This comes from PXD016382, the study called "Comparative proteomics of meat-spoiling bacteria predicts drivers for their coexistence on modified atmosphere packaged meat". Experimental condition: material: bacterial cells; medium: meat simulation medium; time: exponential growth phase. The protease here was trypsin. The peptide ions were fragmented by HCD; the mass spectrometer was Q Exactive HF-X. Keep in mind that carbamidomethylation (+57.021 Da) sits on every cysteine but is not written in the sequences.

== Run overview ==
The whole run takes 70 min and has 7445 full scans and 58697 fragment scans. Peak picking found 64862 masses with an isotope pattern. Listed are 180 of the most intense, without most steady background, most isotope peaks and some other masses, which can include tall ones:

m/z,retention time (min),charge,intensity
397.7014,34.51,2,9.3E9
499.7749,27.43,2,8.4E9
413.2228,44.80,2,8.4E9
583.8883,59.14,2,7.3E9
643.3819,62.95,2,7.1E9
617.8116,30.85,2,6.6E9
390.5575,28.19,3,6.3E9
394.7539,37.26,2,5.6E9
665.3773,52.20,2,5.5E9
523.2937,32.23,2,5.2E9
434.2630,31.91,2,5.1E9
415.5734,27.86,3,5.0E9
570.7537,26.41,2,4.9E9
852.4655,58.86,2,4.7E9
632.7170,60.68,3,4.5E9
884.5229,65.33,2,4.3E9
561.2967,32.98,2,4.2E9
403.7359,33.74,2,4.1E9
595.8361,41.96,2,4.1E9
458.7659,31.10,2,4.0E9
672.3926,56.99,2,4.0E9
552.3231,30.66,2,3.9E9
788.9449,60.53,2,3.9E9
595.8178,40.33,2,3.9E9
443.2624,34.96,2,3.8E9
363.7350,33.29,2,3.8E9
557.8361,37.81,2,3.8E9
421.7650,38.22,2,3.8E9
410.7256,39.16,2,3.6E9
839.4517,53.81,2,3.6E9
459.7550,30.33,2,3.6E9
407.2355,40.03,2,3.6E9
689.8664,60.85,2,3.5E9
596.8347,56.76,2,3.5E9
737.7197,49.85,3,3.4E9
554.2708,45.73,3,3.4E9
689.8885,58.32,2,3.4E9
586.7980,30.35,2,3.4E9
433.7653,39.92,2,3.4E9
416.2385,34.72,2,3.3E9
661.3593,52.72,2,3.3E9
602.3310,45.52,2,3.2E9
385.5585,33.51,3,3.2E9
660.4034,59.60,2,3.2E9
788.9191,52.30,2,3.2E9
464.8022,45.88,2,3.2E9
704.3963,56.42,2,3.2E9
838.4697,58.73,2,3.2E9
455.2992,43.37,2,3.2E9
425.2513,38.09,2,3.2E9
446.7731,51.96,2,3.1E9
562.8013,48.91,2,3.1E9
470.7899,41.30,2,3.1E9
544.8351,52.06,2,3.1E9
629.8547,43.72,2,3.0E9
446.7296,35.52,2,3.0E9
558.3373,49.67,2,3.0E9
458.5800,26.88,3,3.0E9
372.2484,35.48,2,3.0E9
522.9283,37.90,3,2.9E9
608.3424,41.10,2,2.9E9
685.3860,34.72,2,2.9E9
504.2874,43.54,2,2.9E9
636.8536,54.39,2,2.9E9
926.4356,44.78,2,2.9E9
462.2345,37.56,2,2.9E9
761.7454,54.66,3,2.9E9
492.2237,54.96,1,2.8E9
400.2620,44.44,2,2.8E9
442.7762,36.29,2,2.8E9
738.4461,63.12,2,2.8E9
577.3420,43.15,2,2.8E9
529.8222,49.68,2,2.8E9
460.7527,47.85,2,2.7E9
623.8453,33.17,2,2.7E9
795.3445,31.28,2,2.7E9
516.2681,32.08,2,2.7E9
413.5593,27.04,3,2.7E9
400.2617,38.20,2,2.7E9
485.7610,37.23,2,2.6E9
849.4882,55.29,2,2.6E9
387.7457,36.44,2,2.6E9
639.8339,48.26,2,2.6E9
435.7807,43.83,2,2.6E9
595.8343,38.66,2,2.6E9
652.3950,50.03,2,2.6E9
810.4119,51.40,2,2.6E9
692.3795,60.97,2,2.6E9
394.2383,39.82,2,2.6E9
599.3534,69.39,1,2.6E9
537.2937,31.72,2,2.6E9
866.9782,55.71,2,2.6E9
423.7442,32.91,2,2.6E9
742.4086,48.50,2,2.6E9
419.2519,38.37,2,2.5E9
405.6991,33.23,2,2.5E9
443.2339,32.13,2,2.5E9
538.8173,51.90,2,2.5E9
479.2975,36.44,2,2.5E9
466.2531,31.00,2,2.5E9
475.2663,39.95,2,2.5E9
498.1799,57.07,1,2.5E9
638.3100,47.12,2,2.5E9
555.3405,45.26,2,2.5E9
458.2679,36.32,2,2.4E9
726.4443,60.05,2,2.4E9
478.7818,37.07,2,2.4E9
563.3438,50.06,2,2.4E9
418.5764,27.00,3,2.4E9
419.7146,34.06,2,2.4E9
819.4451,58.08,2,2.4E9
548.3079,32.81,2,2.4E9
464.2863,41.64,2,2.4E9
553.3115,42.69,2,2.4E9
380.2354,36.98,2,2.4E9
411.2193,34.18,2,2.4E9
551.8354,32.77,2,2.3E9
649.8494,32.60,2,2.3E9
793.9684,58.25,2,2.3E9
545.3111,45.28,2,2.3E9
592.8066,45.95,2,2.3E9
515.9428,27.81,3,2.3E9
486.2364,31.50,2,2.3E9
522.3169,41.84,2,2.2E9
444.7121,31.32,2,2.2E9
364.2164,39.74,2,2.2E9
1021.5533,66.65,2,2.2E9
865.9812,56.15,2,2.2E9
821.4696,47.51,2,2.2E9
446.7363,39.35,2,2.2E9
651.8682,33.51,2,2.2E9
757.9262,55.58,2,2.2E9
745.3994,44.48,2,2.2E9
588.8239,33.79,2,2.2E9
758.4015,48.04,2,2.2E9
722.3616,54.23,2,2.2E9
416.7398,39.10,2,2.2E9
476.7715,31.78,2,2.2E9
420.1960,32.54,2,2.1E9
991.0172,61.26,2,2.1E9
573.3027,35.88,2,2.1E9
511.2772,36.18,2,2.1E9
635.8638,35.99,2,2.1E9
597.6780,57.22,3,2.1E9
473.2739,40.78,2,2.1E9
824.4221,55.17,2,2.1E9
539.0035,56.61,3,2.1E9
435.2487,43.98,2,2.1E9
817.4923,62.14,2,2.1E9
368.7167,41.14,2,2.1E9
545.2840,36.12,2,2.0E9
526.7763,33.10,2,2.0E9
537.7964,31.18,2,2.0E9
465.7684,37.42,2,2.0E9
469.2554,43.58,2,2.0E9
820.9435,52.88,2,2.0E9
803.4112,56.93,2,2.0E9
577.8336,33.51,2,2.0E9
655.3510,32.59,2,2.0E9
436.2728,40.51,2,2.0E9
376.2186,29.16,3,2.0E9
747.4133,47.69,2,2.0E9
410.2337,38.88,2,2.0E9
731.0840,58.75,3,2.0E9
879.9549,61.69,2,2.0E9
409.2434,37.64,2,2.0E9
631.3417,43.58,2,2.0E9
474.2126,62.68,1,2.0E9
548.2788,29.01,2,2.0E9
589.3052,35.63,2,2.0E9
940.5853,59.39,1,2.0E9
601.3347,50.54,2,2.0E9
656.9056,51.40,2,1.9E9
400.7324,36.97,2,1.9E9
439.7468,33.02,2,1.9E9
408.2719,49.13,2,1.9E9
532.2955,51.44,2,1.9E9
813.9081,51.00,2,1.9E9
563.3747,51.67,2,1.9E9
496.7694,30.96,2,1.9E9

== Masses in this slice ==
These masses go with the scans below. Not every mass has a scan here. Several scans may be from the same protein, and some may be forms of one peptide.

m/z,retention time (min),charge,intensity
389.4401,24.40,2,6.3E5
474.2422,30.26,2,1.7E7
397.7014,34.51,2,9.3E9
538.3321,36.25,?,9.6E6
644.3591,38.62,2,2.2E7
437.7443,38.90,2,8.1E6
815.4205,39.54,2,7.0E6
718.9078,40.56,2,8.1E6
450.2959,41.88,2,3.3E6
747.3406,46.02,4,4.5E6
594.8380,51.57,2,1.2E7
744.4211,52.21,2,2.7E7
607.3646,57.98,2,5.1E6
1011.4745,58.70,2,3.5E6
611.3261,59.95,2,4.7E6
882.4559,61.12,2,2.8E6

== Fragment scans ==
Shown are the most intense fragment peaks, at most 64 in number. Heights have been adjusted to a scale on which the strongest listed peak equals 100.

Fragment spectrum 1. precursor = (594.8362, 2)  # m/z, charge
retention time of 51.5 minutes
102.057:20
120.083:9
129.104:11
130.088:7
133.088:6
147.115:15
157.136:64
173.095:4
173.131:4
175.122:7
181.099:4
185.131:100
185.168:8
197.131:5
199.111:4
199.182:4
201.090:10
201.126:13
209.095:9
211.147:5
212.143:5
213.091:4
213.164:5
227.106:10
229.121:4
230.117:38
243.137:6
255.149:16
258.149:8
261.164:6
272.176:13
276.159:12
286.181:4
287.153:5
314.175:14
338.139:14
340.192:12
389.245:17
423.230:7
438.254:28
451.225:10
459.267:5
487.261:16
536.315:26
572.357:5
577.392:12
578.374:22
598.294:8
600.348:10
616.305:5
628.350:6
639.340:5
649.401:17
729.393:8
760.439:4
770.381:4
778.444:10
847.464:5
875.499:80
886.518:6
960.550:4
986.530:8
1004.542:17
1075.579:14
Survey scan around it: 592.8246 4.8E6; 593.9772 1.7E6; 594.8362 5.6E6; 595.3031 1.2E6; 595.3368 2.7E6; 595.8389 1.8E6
Proposed peptides:
  LAEPELFIEK (prob. 99%)
Source protein: ATP-dependent helicase/nuclease subunit A (addA, A0A291KE63)
Labelled peaks: 147.115 [y1]; 276.159 [y2]; 389.245 [y3]; 536.315 [y4]; 649.401 [y5]; 778.444 [y6]; 875.499 [y7]; 438.254 [y7++]; 1004.542 [y8]; 1075.579 [y9]; 185.131 [b2]; 314.175 [b3]; 129.104 [y1-H2O]; 130.088 [y1-NH3]; 258.149 [y2-H2O]; 760.439 [y6-H2O]; 986.530 [y8-H2O]; 157.136 [a2]; 286.181 [a3]; 173.095 [internal-AE-CO]; 199.111 [internal-EP-CO]; 201.090 [internal-AE]; 209.095 [internal-EP-H2O]; 227.106 [internal-EP]; 243.137 [internal-EL]; 261.164 [internal-LF]; 340.192 [internal-PEL]; 487.261 [internal-PELF]; 600.348 [internal-PELFI]; 729.393 [internal-PELFIE]; 102.057 [imm. E]; 120.083 [imm. F]

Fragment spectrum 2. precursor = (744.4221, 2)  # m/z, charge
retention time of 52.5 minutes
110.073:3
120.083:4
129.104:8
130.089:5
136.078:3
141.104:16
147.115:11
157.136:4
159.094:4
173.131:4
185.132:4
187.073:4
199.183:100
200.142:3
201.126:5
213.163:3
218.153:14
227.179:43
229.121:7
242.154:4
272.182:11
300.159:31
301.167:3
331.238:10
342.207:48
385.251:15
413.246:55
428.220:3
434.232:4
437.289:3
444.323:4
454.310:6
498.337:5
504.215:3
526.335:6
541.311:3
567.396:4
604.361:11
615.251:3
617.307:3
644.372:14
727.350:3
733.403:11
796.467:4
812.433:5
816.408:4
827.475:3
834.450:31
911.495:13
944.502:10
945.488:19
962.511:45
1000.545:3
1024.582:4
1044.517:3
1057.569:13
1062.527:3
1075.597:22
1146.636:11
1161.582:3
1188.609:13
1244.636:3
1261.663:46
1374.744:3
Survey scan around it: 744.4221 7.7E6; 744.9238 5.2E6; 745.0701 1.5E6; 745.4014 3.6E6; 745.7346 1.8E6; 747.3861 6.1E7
Proposed peptides:
  IIDAIQTECLLAK (prob. 99%)
Source protein: Uncharacterized protein (BTBSAS_280013, A0A1D2KA42)
Labelled peaks: 147.115 [y1]; 218.153 [y2]; 331.238 [y3]; 444.323 [y4]; 604.361 [y5]; 733.403 [y6]; 834.450 [y7]; 962.511 [y8]; 1075.597 [y9]; 1146.636 [y10]; 1261.663 [y11]; 1374.744 [y12]; 227.179 [b2]; 342.207 [b3]; 413.246 [b4]; 526.335 [b5]; 1044.517 [b9]; 129.104 [y1-H2O]; 130.089 [y1-NH3]; 200.142 [y2-H2O]; 201.126 [y2-NH3]; 944.502 [y8-H2O]; 945.488 [y8-NH3]; 1244.636 [y11-NH3]; 199.183 [a2]; 385.251 [a4]; 498.337 [a5]; 157.136 [internal-AI-CO]; 185.132 [internal-AI]; 187.073 [internal-DA]; 229.121 [internal-ID]; 242.154 [internal-IQ]; 300.159 [internal-IDA]; 428.220 [internal-DAIQ]

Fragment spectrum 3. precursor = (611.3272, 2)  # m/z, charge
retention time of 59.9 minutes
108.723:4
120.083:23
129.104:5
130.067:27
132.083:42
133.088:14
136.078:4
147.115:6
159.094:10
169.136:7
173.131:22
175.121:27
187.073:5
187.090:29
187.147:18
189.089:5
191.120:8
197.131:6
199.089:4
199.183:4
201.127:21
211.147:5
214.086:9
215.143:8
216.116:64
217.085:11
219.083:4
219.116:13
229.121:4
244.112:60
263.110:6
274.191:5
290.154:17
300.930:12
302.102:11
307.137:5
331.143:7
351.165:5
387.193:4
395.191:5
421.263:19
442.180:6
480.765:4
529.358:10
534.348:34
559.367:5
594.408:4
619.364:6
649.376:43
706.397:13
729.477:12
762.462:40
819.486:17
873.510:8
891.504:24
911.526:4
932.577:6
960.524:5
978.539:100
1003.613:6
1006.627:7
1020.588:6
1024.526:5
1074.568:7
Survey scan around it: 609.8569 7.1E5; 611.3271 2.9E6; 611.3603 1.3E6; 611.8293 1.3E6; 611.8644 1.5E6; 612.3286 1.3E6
Proposed peptides:
  GWSELDIFVR (prob. 99%)
Source protein: Putative pyrophosphohydrolase (yvdC, A0A1D2KGV2)
Labelled peaks: 175.121 [y1]; 274.191 [y2]; 421.263 [y3]; 534.348 [y4]; 649.376 [y5]; 762.462 [y6]; 891.504 [y7]; 978.539 [y8]; 244.112 [b2]; 331.143 [b3]; 960.524 [y8-H2O]; 480.765 [y8-H2O++]; 442.180 [b4-H2O]; 216.116 [a2]; 189.089 [internal-SE-CO]; 201.127 [internal-LD-CO]; 217.085 [internal-SE]; 229.121 [internal-LD]; 120.083 [imm. F]; 159.094 [imm. W]

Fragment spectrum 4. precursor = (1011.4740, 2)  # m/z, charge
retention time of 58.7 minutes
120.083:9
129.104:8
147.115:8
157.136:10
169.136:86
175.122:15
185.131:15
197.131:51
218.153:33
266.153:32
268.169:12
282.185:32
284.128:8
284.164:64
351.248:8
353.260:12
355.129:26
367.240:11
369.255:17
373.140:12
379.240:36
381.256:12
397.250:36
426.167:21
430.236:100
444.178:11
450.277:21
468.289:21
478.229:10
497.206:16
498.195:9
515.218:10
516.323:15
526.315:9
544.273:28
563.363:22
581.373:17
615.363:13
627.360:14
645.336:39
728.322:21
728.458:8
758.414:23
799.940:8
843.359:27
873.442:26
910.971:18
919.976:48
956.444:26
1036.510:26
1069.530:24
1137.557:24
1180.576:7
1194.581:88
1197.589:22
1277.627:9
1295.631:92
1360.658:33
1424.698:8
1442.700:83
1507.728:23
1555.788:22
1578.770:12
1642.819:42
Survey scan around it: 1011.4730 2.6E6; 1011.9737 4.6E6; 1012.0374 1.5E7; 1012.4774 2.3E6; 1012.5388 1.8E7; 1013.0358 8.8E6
Proposed peptides:
  EENAAFYQLIDSYTSDR (prob. 99%)
Source protein: ATP-dependent helicase/nuclease subunit A (addA, A0A291KE63)
Labelled peaks: 175.122 [y1]; 478.229 [y4]; 843.359 [y7]; 956.444 [y8]; 1069.530 [y9]; 1197.589 [y10]; 1360.658 [y11]; 1507.728 [y12]; 1578.770 [y13]; 373.140 [b3]; 444.178 [b4]; 515.218 [b5]; 355.129 [b3-H2O]; 426.167 [b4-H2O]; 497.206 [b5-H2O]; 498.195 [b5-NH3]; 120.083 [imm. F]

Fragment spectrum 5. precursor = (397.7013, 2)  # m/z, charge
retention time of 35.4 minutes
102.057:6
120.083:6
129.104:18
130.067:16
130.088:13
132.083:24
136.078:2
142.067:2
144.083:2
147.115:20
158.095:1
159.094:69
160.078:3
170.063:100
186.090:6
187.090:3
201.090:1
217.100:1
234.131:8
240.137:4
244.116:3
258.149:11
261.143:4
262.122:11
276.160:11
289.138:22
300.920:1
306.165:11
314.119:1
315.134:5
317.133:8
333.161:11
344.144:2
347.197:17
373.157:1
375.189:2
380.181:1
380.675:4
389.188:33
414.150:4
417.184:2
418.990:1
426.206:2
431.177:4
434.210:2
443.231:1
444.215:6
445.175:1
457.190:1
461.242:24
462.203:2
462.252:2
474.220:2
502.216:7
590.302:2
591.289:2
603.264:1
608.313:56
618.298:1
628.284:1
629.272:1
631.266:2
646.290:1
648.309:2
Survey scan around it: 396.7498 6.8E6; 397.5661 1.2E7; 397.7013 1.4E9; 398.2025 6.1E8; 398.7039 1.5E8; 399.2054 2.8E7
Proposed peptides: unidentified

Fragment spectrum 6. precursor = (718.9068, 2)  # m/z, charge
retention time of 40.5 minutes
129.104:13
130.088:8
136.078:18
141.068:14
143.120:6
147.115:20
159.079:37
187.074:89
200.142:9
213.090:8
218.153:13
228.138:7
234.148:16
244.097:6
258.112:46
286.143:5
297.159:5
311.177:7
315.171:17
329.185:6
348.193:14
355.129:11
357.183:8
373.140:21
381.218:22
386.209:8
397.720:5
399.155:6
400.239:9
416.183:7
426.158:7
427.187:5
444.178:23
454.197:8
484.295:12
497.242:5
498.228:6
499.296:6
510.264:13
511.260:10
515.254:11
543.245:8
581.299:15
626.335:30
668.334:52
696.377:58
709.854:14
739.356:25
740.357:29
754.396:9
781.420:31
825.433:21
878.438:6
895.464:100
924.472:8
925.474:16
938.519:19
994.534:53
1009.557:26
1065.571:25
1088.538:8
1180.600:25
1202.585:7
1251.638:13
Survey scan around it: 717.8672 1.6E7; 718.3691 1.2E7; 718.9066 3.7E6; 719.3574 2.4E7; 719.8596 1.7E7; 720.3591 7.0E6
Proposed peptides:
  LSNIALAQPEPQR (prob. 90%)
Source protein: ATP-dependent helicase/nuclease subunit A (addA, A0A291KE63)
Labelled peaks: 400.239 [y3]; 626.335 [y5]; 754.396 [y6]; 825.433 [y7]; 938.519 [y8]; 1009.557 [y9]; 315.171 [b3]; 499.296 [b5]; 297.159 [b3-H2O]
Apparently also in the isolation window: GEADAVNLSAEYAK/2 at m/z 719.36, with 147.115 [y1]; 187.074 [b2]; 218.153 [y2]; 258.112 [b3]; 373.140 [b4]; 381.218 [y3]; 444.178 [b5]; 510.264 [y4]; 543.245 [b6]; 581.299 [y5]; 668.334 [y6]; 781.420 [y7]; 895.464 [y8]; 994.534 [y9]; 1065.571 [y10]; 1180.600 [y11]; 1251.638 [y12]

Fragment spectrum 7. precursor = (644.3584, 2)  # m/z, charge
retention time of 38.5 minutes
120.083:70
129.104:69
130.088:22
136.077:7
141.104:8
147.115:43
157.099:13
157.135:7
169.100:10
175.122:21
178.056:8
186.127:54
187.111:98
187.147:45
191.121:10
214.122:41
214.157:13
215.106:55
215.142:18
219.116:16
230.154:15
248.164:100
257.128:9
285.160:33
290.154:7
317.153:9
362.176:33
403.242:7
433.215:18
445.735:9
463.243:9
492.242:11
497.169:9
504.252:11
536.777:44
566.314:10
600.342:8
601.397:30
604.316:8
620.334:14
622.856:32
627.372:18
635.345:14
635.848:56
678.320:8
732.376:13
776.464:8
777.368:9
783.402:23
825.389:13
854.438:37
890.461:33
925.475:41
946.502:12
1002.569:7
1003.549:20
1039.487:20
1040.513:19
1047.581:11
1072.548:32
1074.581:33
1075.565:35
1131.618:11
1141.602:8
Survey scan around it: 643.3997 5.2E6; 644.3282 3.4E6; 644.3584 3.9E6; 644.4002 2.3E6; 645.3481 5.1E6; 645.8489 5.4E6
Proposed peptides:
  (carb)-IEETRPLSATK (prob. 40%)
Source protein: Small ribosomal subunit protein uS17 (rpsQ, A0A1D2KD04), if the peptide is right
Labelled peaks: 147.115 [y1]; 248.164 [y2]; 1002.569 [y9]; 1131.618 [y10]; 566.314 [y10++]; 157.099 [b1]; 1141.602 [b10]; 130.088 [y1-NH3]; 230.154 [y2-H2O]; 129.104 [a1]; 635.848 [p-NH3++]

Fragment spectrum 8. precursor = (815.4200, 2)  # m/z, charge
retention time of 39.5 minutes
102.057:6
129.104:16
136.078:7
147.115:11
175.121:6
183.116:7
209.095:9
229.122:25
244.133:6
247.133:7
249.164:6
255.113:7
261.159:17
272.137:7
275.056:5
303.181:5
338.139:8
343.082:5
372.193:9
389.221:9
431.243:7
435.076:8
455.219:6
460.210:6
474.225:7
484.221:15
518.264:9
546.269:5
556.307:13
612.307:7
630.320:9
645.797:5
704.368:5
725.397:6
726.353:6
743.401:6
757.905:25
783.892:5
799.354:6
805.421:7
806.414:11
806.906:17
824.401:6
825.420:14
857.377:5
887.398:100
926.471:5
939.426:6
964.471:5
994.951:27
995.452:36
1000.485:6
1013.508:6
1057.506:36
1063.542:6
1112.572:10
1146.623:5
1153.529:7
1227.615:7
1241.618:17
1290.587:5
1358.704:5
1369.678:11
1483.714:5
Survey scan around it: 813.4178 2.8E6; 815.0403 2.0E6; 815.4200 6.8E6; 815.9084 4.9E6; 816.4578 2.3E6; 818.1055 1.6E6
Proposed peptides:
  DRPDEIVTSVEQNK (prob. 99%)
Source protein: Putative pyrophosphohydrolase (yvdC, A0A1D2KGV2)
Labelled peaks: 147.115 [y1]; 261.159 [y2]; 389.221 [y3]; 518.264 [y4]; 704.368 [y6]; 805.421 [y7]; 1146.623 [y10]; 1358.704 [y12]; 757.905 [y13++]; 272.137 [b2]; 484.221 [b4]; 726.353 [b6]; 825.420 [b7]; 926.471 [b8]; 1013.508 [b9]; 1112.572 [b10]; 1241.618 [b11]; 1369.678 [b12]; 1483.714 [b13]; 129.104 [y1-H2O]; 244.133 [y2-NH3]; 372.193 [y3-NH3]; 255.113 [b2-NH3]; 455.219 [b8-NH3++]; 612.307 [b11-H2O++]; 806.414 [p-H2O++]; 806.906 [p-NH3++]; 102.057 [imm. E]
Apparently also in the isolation window: VSDTGIGIPEDDQQR/2 at m/z 815.41, with 175.121 [y1]; 303.181 [y2]; 431.243 [y3]; 460.210 [b5]; 546.269 [y4]; 630.320 [b7]; 743.401 [b8]; 887.398 [y7]; 1000.485 [y8]; 1057.506 [y9]; 1227.615 [y11]

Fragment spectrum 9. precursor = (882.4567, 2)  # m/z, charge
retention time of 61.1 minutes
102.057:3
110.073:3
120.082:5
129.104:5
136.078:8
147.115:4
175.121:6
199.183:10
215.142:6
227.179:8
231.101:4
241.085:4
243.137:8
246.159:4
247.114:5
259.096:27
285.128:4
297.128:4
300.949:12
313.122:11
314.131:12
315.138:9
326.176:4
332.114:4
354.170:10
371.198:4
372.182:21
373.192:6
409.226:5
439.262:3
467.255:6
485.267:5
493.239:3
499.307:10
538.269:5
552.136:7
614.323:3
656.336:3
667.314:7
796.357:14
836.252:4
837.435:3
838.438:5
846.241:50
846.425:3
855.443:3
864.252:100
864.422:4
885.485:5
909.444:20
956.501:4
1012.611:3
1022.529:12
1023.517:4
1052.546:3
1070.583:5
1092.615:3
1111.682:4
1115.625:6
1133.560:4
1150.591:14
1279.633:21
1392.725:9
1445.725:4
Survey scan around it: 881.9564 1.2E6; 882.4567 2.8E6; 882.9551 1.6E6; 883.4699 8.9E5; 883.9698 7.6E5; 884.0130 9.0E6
Proposed peptides:
  EEIIEQLLEEEYAR (prob. 90%)
Source protein: ATP-dependent helicase/nuclease subunit A (addA, A0A291KE63)
Labelled peaks: 175.121 [y1]; 246.159 [y2]; 409.226 [y3]; 538.269 [y4]; 667.314 [y5]; 796.357 [y6]; 909.444 [y7]; 1022.529 [y8]; 1150.591 [y9]; 1279.633 [y10]; 1392.725 [y11]; 259.096 [b2]; 372.182 [b3]; 485.267 [b4]; 1133.560 [y9-NH3]; 241.085 [b2-H2O]; 354.170 [b3-H2O]; 467.255 [b4-H2O]; 838.438 [b7-NH3]; 102.057 [a1]; 231.101 [a2]; 371.198 [internal-IEQ]; 136.078 [imm. Y]

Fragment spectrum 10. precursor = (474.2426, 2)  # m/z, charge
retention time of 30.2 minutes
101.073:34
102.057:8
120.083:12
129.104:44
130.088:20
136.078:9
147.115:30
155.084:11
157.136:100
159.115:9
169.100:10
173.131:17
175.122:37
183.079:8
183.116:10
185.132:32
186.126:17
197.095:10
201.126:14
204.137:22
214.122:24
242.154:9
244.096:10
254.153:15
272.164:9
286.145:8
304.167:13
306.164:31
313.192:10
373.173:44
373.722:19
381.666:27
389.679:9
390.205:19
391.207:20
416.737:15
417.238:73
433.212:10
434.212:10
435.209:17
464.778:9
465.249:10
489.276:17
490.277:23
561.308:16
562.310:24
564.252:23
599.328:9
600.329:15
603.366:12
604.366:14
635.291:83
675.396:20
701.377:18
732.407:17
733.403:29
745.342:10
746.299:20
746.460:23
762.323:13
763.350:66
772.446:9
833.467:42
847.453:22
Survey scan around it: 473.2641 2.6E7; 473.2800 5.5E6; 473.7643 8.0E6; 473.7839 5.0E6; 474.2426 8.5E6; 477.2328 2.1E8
Proposed peptides:
  ALQAEEMR (prob. 99%)
Source protein: ATP-dependent helicase/nuclease subunit A (addA, A0A291KE63)
Labelled peaks: 175.122 [y1]; 306.164 [y2]; 435.209 [y3]; 564.252 [y4]; 635.291 [y5]; 763.350 [y6]; 185.132 [b2]; 313.192 [b3]; 745.342 [y6-H2O]; 373.173 [y6-H2O++]; 157.136 [a2]; 101.073 [imm. Q]; 102.057 [imm. E]

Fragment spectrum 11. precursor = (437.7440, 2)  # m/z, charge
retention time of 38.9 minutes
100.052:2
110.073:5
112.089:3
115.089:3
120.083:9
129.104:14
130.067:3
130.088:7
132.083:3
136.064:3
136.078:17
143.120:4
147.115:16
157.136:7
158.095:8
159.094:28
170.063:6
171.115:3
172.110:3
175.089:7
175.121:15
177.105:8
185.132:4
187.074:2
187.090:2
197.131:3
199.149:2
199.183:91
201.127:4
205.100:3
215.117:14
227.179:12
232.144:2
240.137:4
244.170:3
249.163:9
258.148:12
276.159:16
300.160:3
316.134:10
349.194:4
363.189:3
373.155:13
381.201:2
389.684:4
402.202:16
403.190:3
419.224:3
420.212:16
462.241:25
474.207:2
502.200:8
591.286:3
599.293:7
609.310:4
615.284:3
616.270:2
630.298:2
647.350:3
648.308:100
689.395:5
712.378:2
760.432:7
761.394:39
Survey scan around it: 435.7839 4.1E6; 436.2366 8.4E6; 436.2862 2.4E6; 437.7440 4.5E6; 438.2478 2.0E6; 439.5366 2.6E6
Proposed peptides:
  IIGEWEK (prob. 99%)
Source protein: ATP-dependent helicase/nuclease subunit A (addA, A0A291KE63)
Labelled peaks: 147.115 [y1]; 276.159 [y2]; 462.241 [y3]; 591.286 [y4]; 648.308 [y5]; 761.394 [y6]; 381.201 [y6++]; 227.179 [b2]; 129.104 [y1-H2O]; 130.088 [y1-NH3]; 258.148 [y2-H2O]; 630.298 [y5-H2O]; 199.183 [a2]; 143.120 [internal-IG-CO]; 171.115 [internal-IG]; 187.074 [internal-GE]; 300.160 [internal-IGE]; 316.134 [internal-EW]; 373.155 [internal-GEW]; 502.200 [internal-GEWE]; 159.094 [imm. W]

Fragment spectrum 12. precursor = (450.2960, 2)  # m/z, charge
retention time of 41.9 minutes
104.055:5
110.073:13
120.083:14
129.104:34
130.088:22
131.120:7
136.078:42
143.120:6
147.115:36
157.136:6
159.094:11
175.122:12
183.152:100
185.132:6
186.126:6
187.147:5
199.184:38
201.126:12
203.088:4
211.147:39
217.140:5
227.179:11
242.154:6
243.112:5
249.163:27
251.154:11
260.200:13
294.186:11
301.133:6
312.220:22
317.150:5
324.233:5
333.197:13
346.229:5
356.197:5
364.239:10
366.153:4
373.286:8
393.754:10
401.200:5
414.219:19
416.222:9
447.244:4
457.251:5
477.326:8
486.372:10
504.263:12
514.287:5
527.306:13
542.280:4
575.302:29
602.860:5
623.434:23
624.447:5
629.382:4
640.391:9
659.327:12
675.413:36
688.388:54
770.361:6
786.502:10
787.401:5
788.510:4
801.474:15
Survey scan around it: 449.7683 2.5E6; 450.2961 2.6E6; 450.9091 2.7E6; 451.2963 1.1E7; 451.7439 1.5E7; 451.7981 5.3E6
Proposed peptides:
  LYHLILK (prob. 99%)
Source protein: ATP-dependent helicase/nuclease subunit A (addA, A0A291KE63)
Labelled peaks: 147.115 [y1]; 260.200 [y2]; 373.286 [y3]; 486.372 [y4]; 623.434 [y5]; 312.220 [y5++]; 786.502 [y6]; 393.754 [y6++]; 414.219 [b3]; 527.306 [b4]; 640.391 [b5]; 129.104 [y1-H2O]; 130.088 [y1-NH3]; 249.163 [a2]; 364.239 [internal-HLI]; 477.326 [internal-HLIL]; 110.073 [imm. H]; 136.078 [imm. Y]

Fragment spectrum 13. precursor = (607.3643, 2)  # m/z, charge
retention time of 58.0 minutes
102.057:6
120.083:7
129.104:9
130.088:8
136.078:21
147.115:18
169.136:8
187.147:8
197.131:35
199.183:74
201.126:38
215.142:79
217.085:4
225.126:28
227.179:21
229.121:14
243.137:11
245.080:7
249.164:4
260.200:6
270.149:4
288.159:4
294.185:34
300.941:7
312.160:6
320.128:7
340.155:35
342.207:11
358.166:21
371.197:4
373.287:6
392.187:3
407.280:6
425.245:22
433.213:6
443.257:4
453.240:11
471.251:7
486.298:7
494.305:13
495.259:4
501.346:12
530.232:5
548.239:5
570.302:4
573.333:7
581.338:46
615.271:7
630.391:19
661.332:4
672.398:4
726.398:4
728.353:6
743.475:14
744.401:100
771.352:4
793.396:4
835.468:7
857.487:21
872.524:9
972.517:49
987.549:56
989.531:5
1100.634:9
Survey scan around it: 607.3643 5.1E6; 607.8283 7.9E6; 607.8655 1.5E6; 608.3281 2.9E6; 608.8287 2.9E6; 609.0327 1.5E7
Proposed peptides:
  LLDEIEGALLK (prob. 99%)
Source protein: ATP-dependent helicase/nuclease subunit A (addA, A0A291KE63)
Labelled peaks: 147.115 [y1]; 260.200 [y2]; 373.287 [y3]; 501.346 [y5]; 630.391 [y6]; 743.475 [y7]; 872.524 [y8]; 987.549 [y9]; 1100.634 [y10]; 227.179 [b2]; 342.207 [b3]; 471.251 [b4]; 129.104 [y1-H2O]; 130.088 [y1-NH3]; 453.240 [b4-H2O]; 199.183 [a2]; 443.257 [a4]; 371.197 [internal-IEGA]; 102.057 [imm. E]
Apparently also in the isolation window: ELDIYSSIFK/2 at m/z 607.83, with 243.137 [b2]; 294.185 [y2]; 358.166 [b3]; 494.305 [y4]; 581.338 [y5]; 744.401 [y6]; 857.487 [y7]; 972.517 [y8]

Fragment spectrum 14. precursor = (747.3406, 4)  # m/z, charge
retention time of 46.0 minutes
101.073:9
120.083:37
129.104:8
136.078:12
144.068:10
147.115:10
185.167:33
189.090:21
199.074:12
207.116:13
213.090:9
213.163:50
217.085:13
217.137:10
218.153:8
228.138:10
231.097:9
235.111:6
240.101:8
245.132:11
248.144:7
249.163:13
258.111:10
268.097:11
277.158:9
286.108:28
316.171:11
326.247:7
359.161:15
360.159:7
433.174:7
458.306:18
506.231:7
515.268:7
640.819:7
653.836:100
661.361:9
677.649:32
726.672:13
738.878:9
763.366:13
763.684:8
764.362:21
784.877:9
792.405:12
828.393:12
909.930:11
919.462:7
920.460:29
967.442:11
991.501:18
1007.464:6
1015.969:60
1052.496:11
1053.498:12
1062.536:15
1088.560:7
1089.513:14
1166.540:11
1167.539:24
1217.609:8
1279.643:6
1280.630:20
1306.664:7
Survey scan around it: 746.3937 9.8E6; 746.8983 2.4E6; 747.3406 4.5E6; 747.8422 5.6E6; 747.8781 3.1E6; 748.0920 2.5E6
Proposed peptides:
  DTSFTEQFPDYSGGHQCSFEHAPTIK (prob. 90%)
Source protein: ATP-dependent helicase/nuclease subunit A (addA, A0A291KE63)
Labelled peaks: 147.115 [y1]; 458.306 [y4]; 784.877 [y14++]; 828.393 [y15++]; 909.930 [y16++]; 967.442 [y17++]; 1015.969 [y18++]; 677.649 [y18+++]; 1089.513 [y19++]; 726.672 [y19+++]; 217.085 [b2]; 129.104 [y1-H2O]; 1007.464 [y18-NH3++]; 199.074 [b2-H2O]; 286.108 [b3-H2O]; 433.174 [b4-H2O]; 189.090 [a2]; 359.161 [internal-TEQ]; 360.159 [internal-FPD]; 506.231 [internal-FTEQ]; 101.073 [imm. Q]; 120.083 [imm. F]; 136.078 [imm. Y]

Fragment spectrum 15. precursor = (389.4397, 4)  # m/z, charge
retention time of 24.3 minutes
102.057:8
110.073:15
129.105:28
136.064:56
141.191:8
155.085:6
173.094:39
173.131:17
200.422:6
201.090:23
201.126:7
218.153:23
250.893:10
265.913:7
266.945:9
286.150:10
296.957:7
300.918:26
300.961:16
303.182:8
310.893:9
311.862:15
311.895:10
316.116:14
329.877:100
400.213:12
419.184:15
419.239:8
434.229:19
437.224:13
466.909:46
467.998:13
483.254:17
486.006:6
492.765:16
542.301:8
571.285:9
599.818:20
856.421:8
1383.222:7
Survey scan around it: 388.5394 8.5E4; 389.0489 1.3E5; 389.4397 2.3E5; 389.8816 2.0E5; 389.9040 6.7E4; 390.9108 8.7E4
Proposed peptides: none found

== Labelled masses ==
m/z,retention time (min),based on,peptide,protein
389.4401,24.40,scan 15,not assigned,-
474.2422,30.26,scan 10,ALQAEEMR,addA
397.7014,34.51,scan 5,not assigned,-
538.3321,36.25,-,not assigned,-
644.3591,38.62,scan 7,(carb)-IEETRPLSATK (only a guess),"rpsQ, if the peptide is right"
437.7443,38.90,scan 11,IIGEWEK,addA
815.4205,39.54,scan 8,DRPDEIVTSVEQNK,yvdC
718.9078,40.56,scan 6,LSNIALAQPEPQR,addA
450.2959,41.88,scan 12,LYHLILK,addA
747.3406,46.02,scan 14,DTSFTEQFPDYSGGHQCSFEHAPTIK,addA
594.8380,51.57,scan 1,LAEPELFIEK,addA
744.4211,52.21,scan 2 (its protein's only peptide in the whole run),IIDAIQTECLLAK,Uncharacterized protein (A0A1D2KA42) (rests on one peptide)
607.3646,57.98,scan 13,LLDEIEGALLK,addA
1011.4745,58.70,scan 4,EENAAFYQLIDSYTSDR,addA
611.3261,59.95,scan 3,GWSELDIFVR,yvdC
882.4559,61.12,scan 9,EEIIEQLLEEEYAR,addA

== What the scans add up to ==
- Scans 1, 4, 6, 9, 10, 11, 12, 13 and 14: 9 peptides of ATP-dependent helicase/nuclease subunit A (addA, A0A291KE63). These scans cover residues 147-188, 193-212, 469-478, 879-886, 948-973 and 1193-1199 of its 1243 residues.
- Scans 3 and 8: 2 peptides of Putative pyrophosphohydrolase (yvdC, A0A1D2KGV2). These scans cover residues 18-27 and 50-63 of its 107 residues.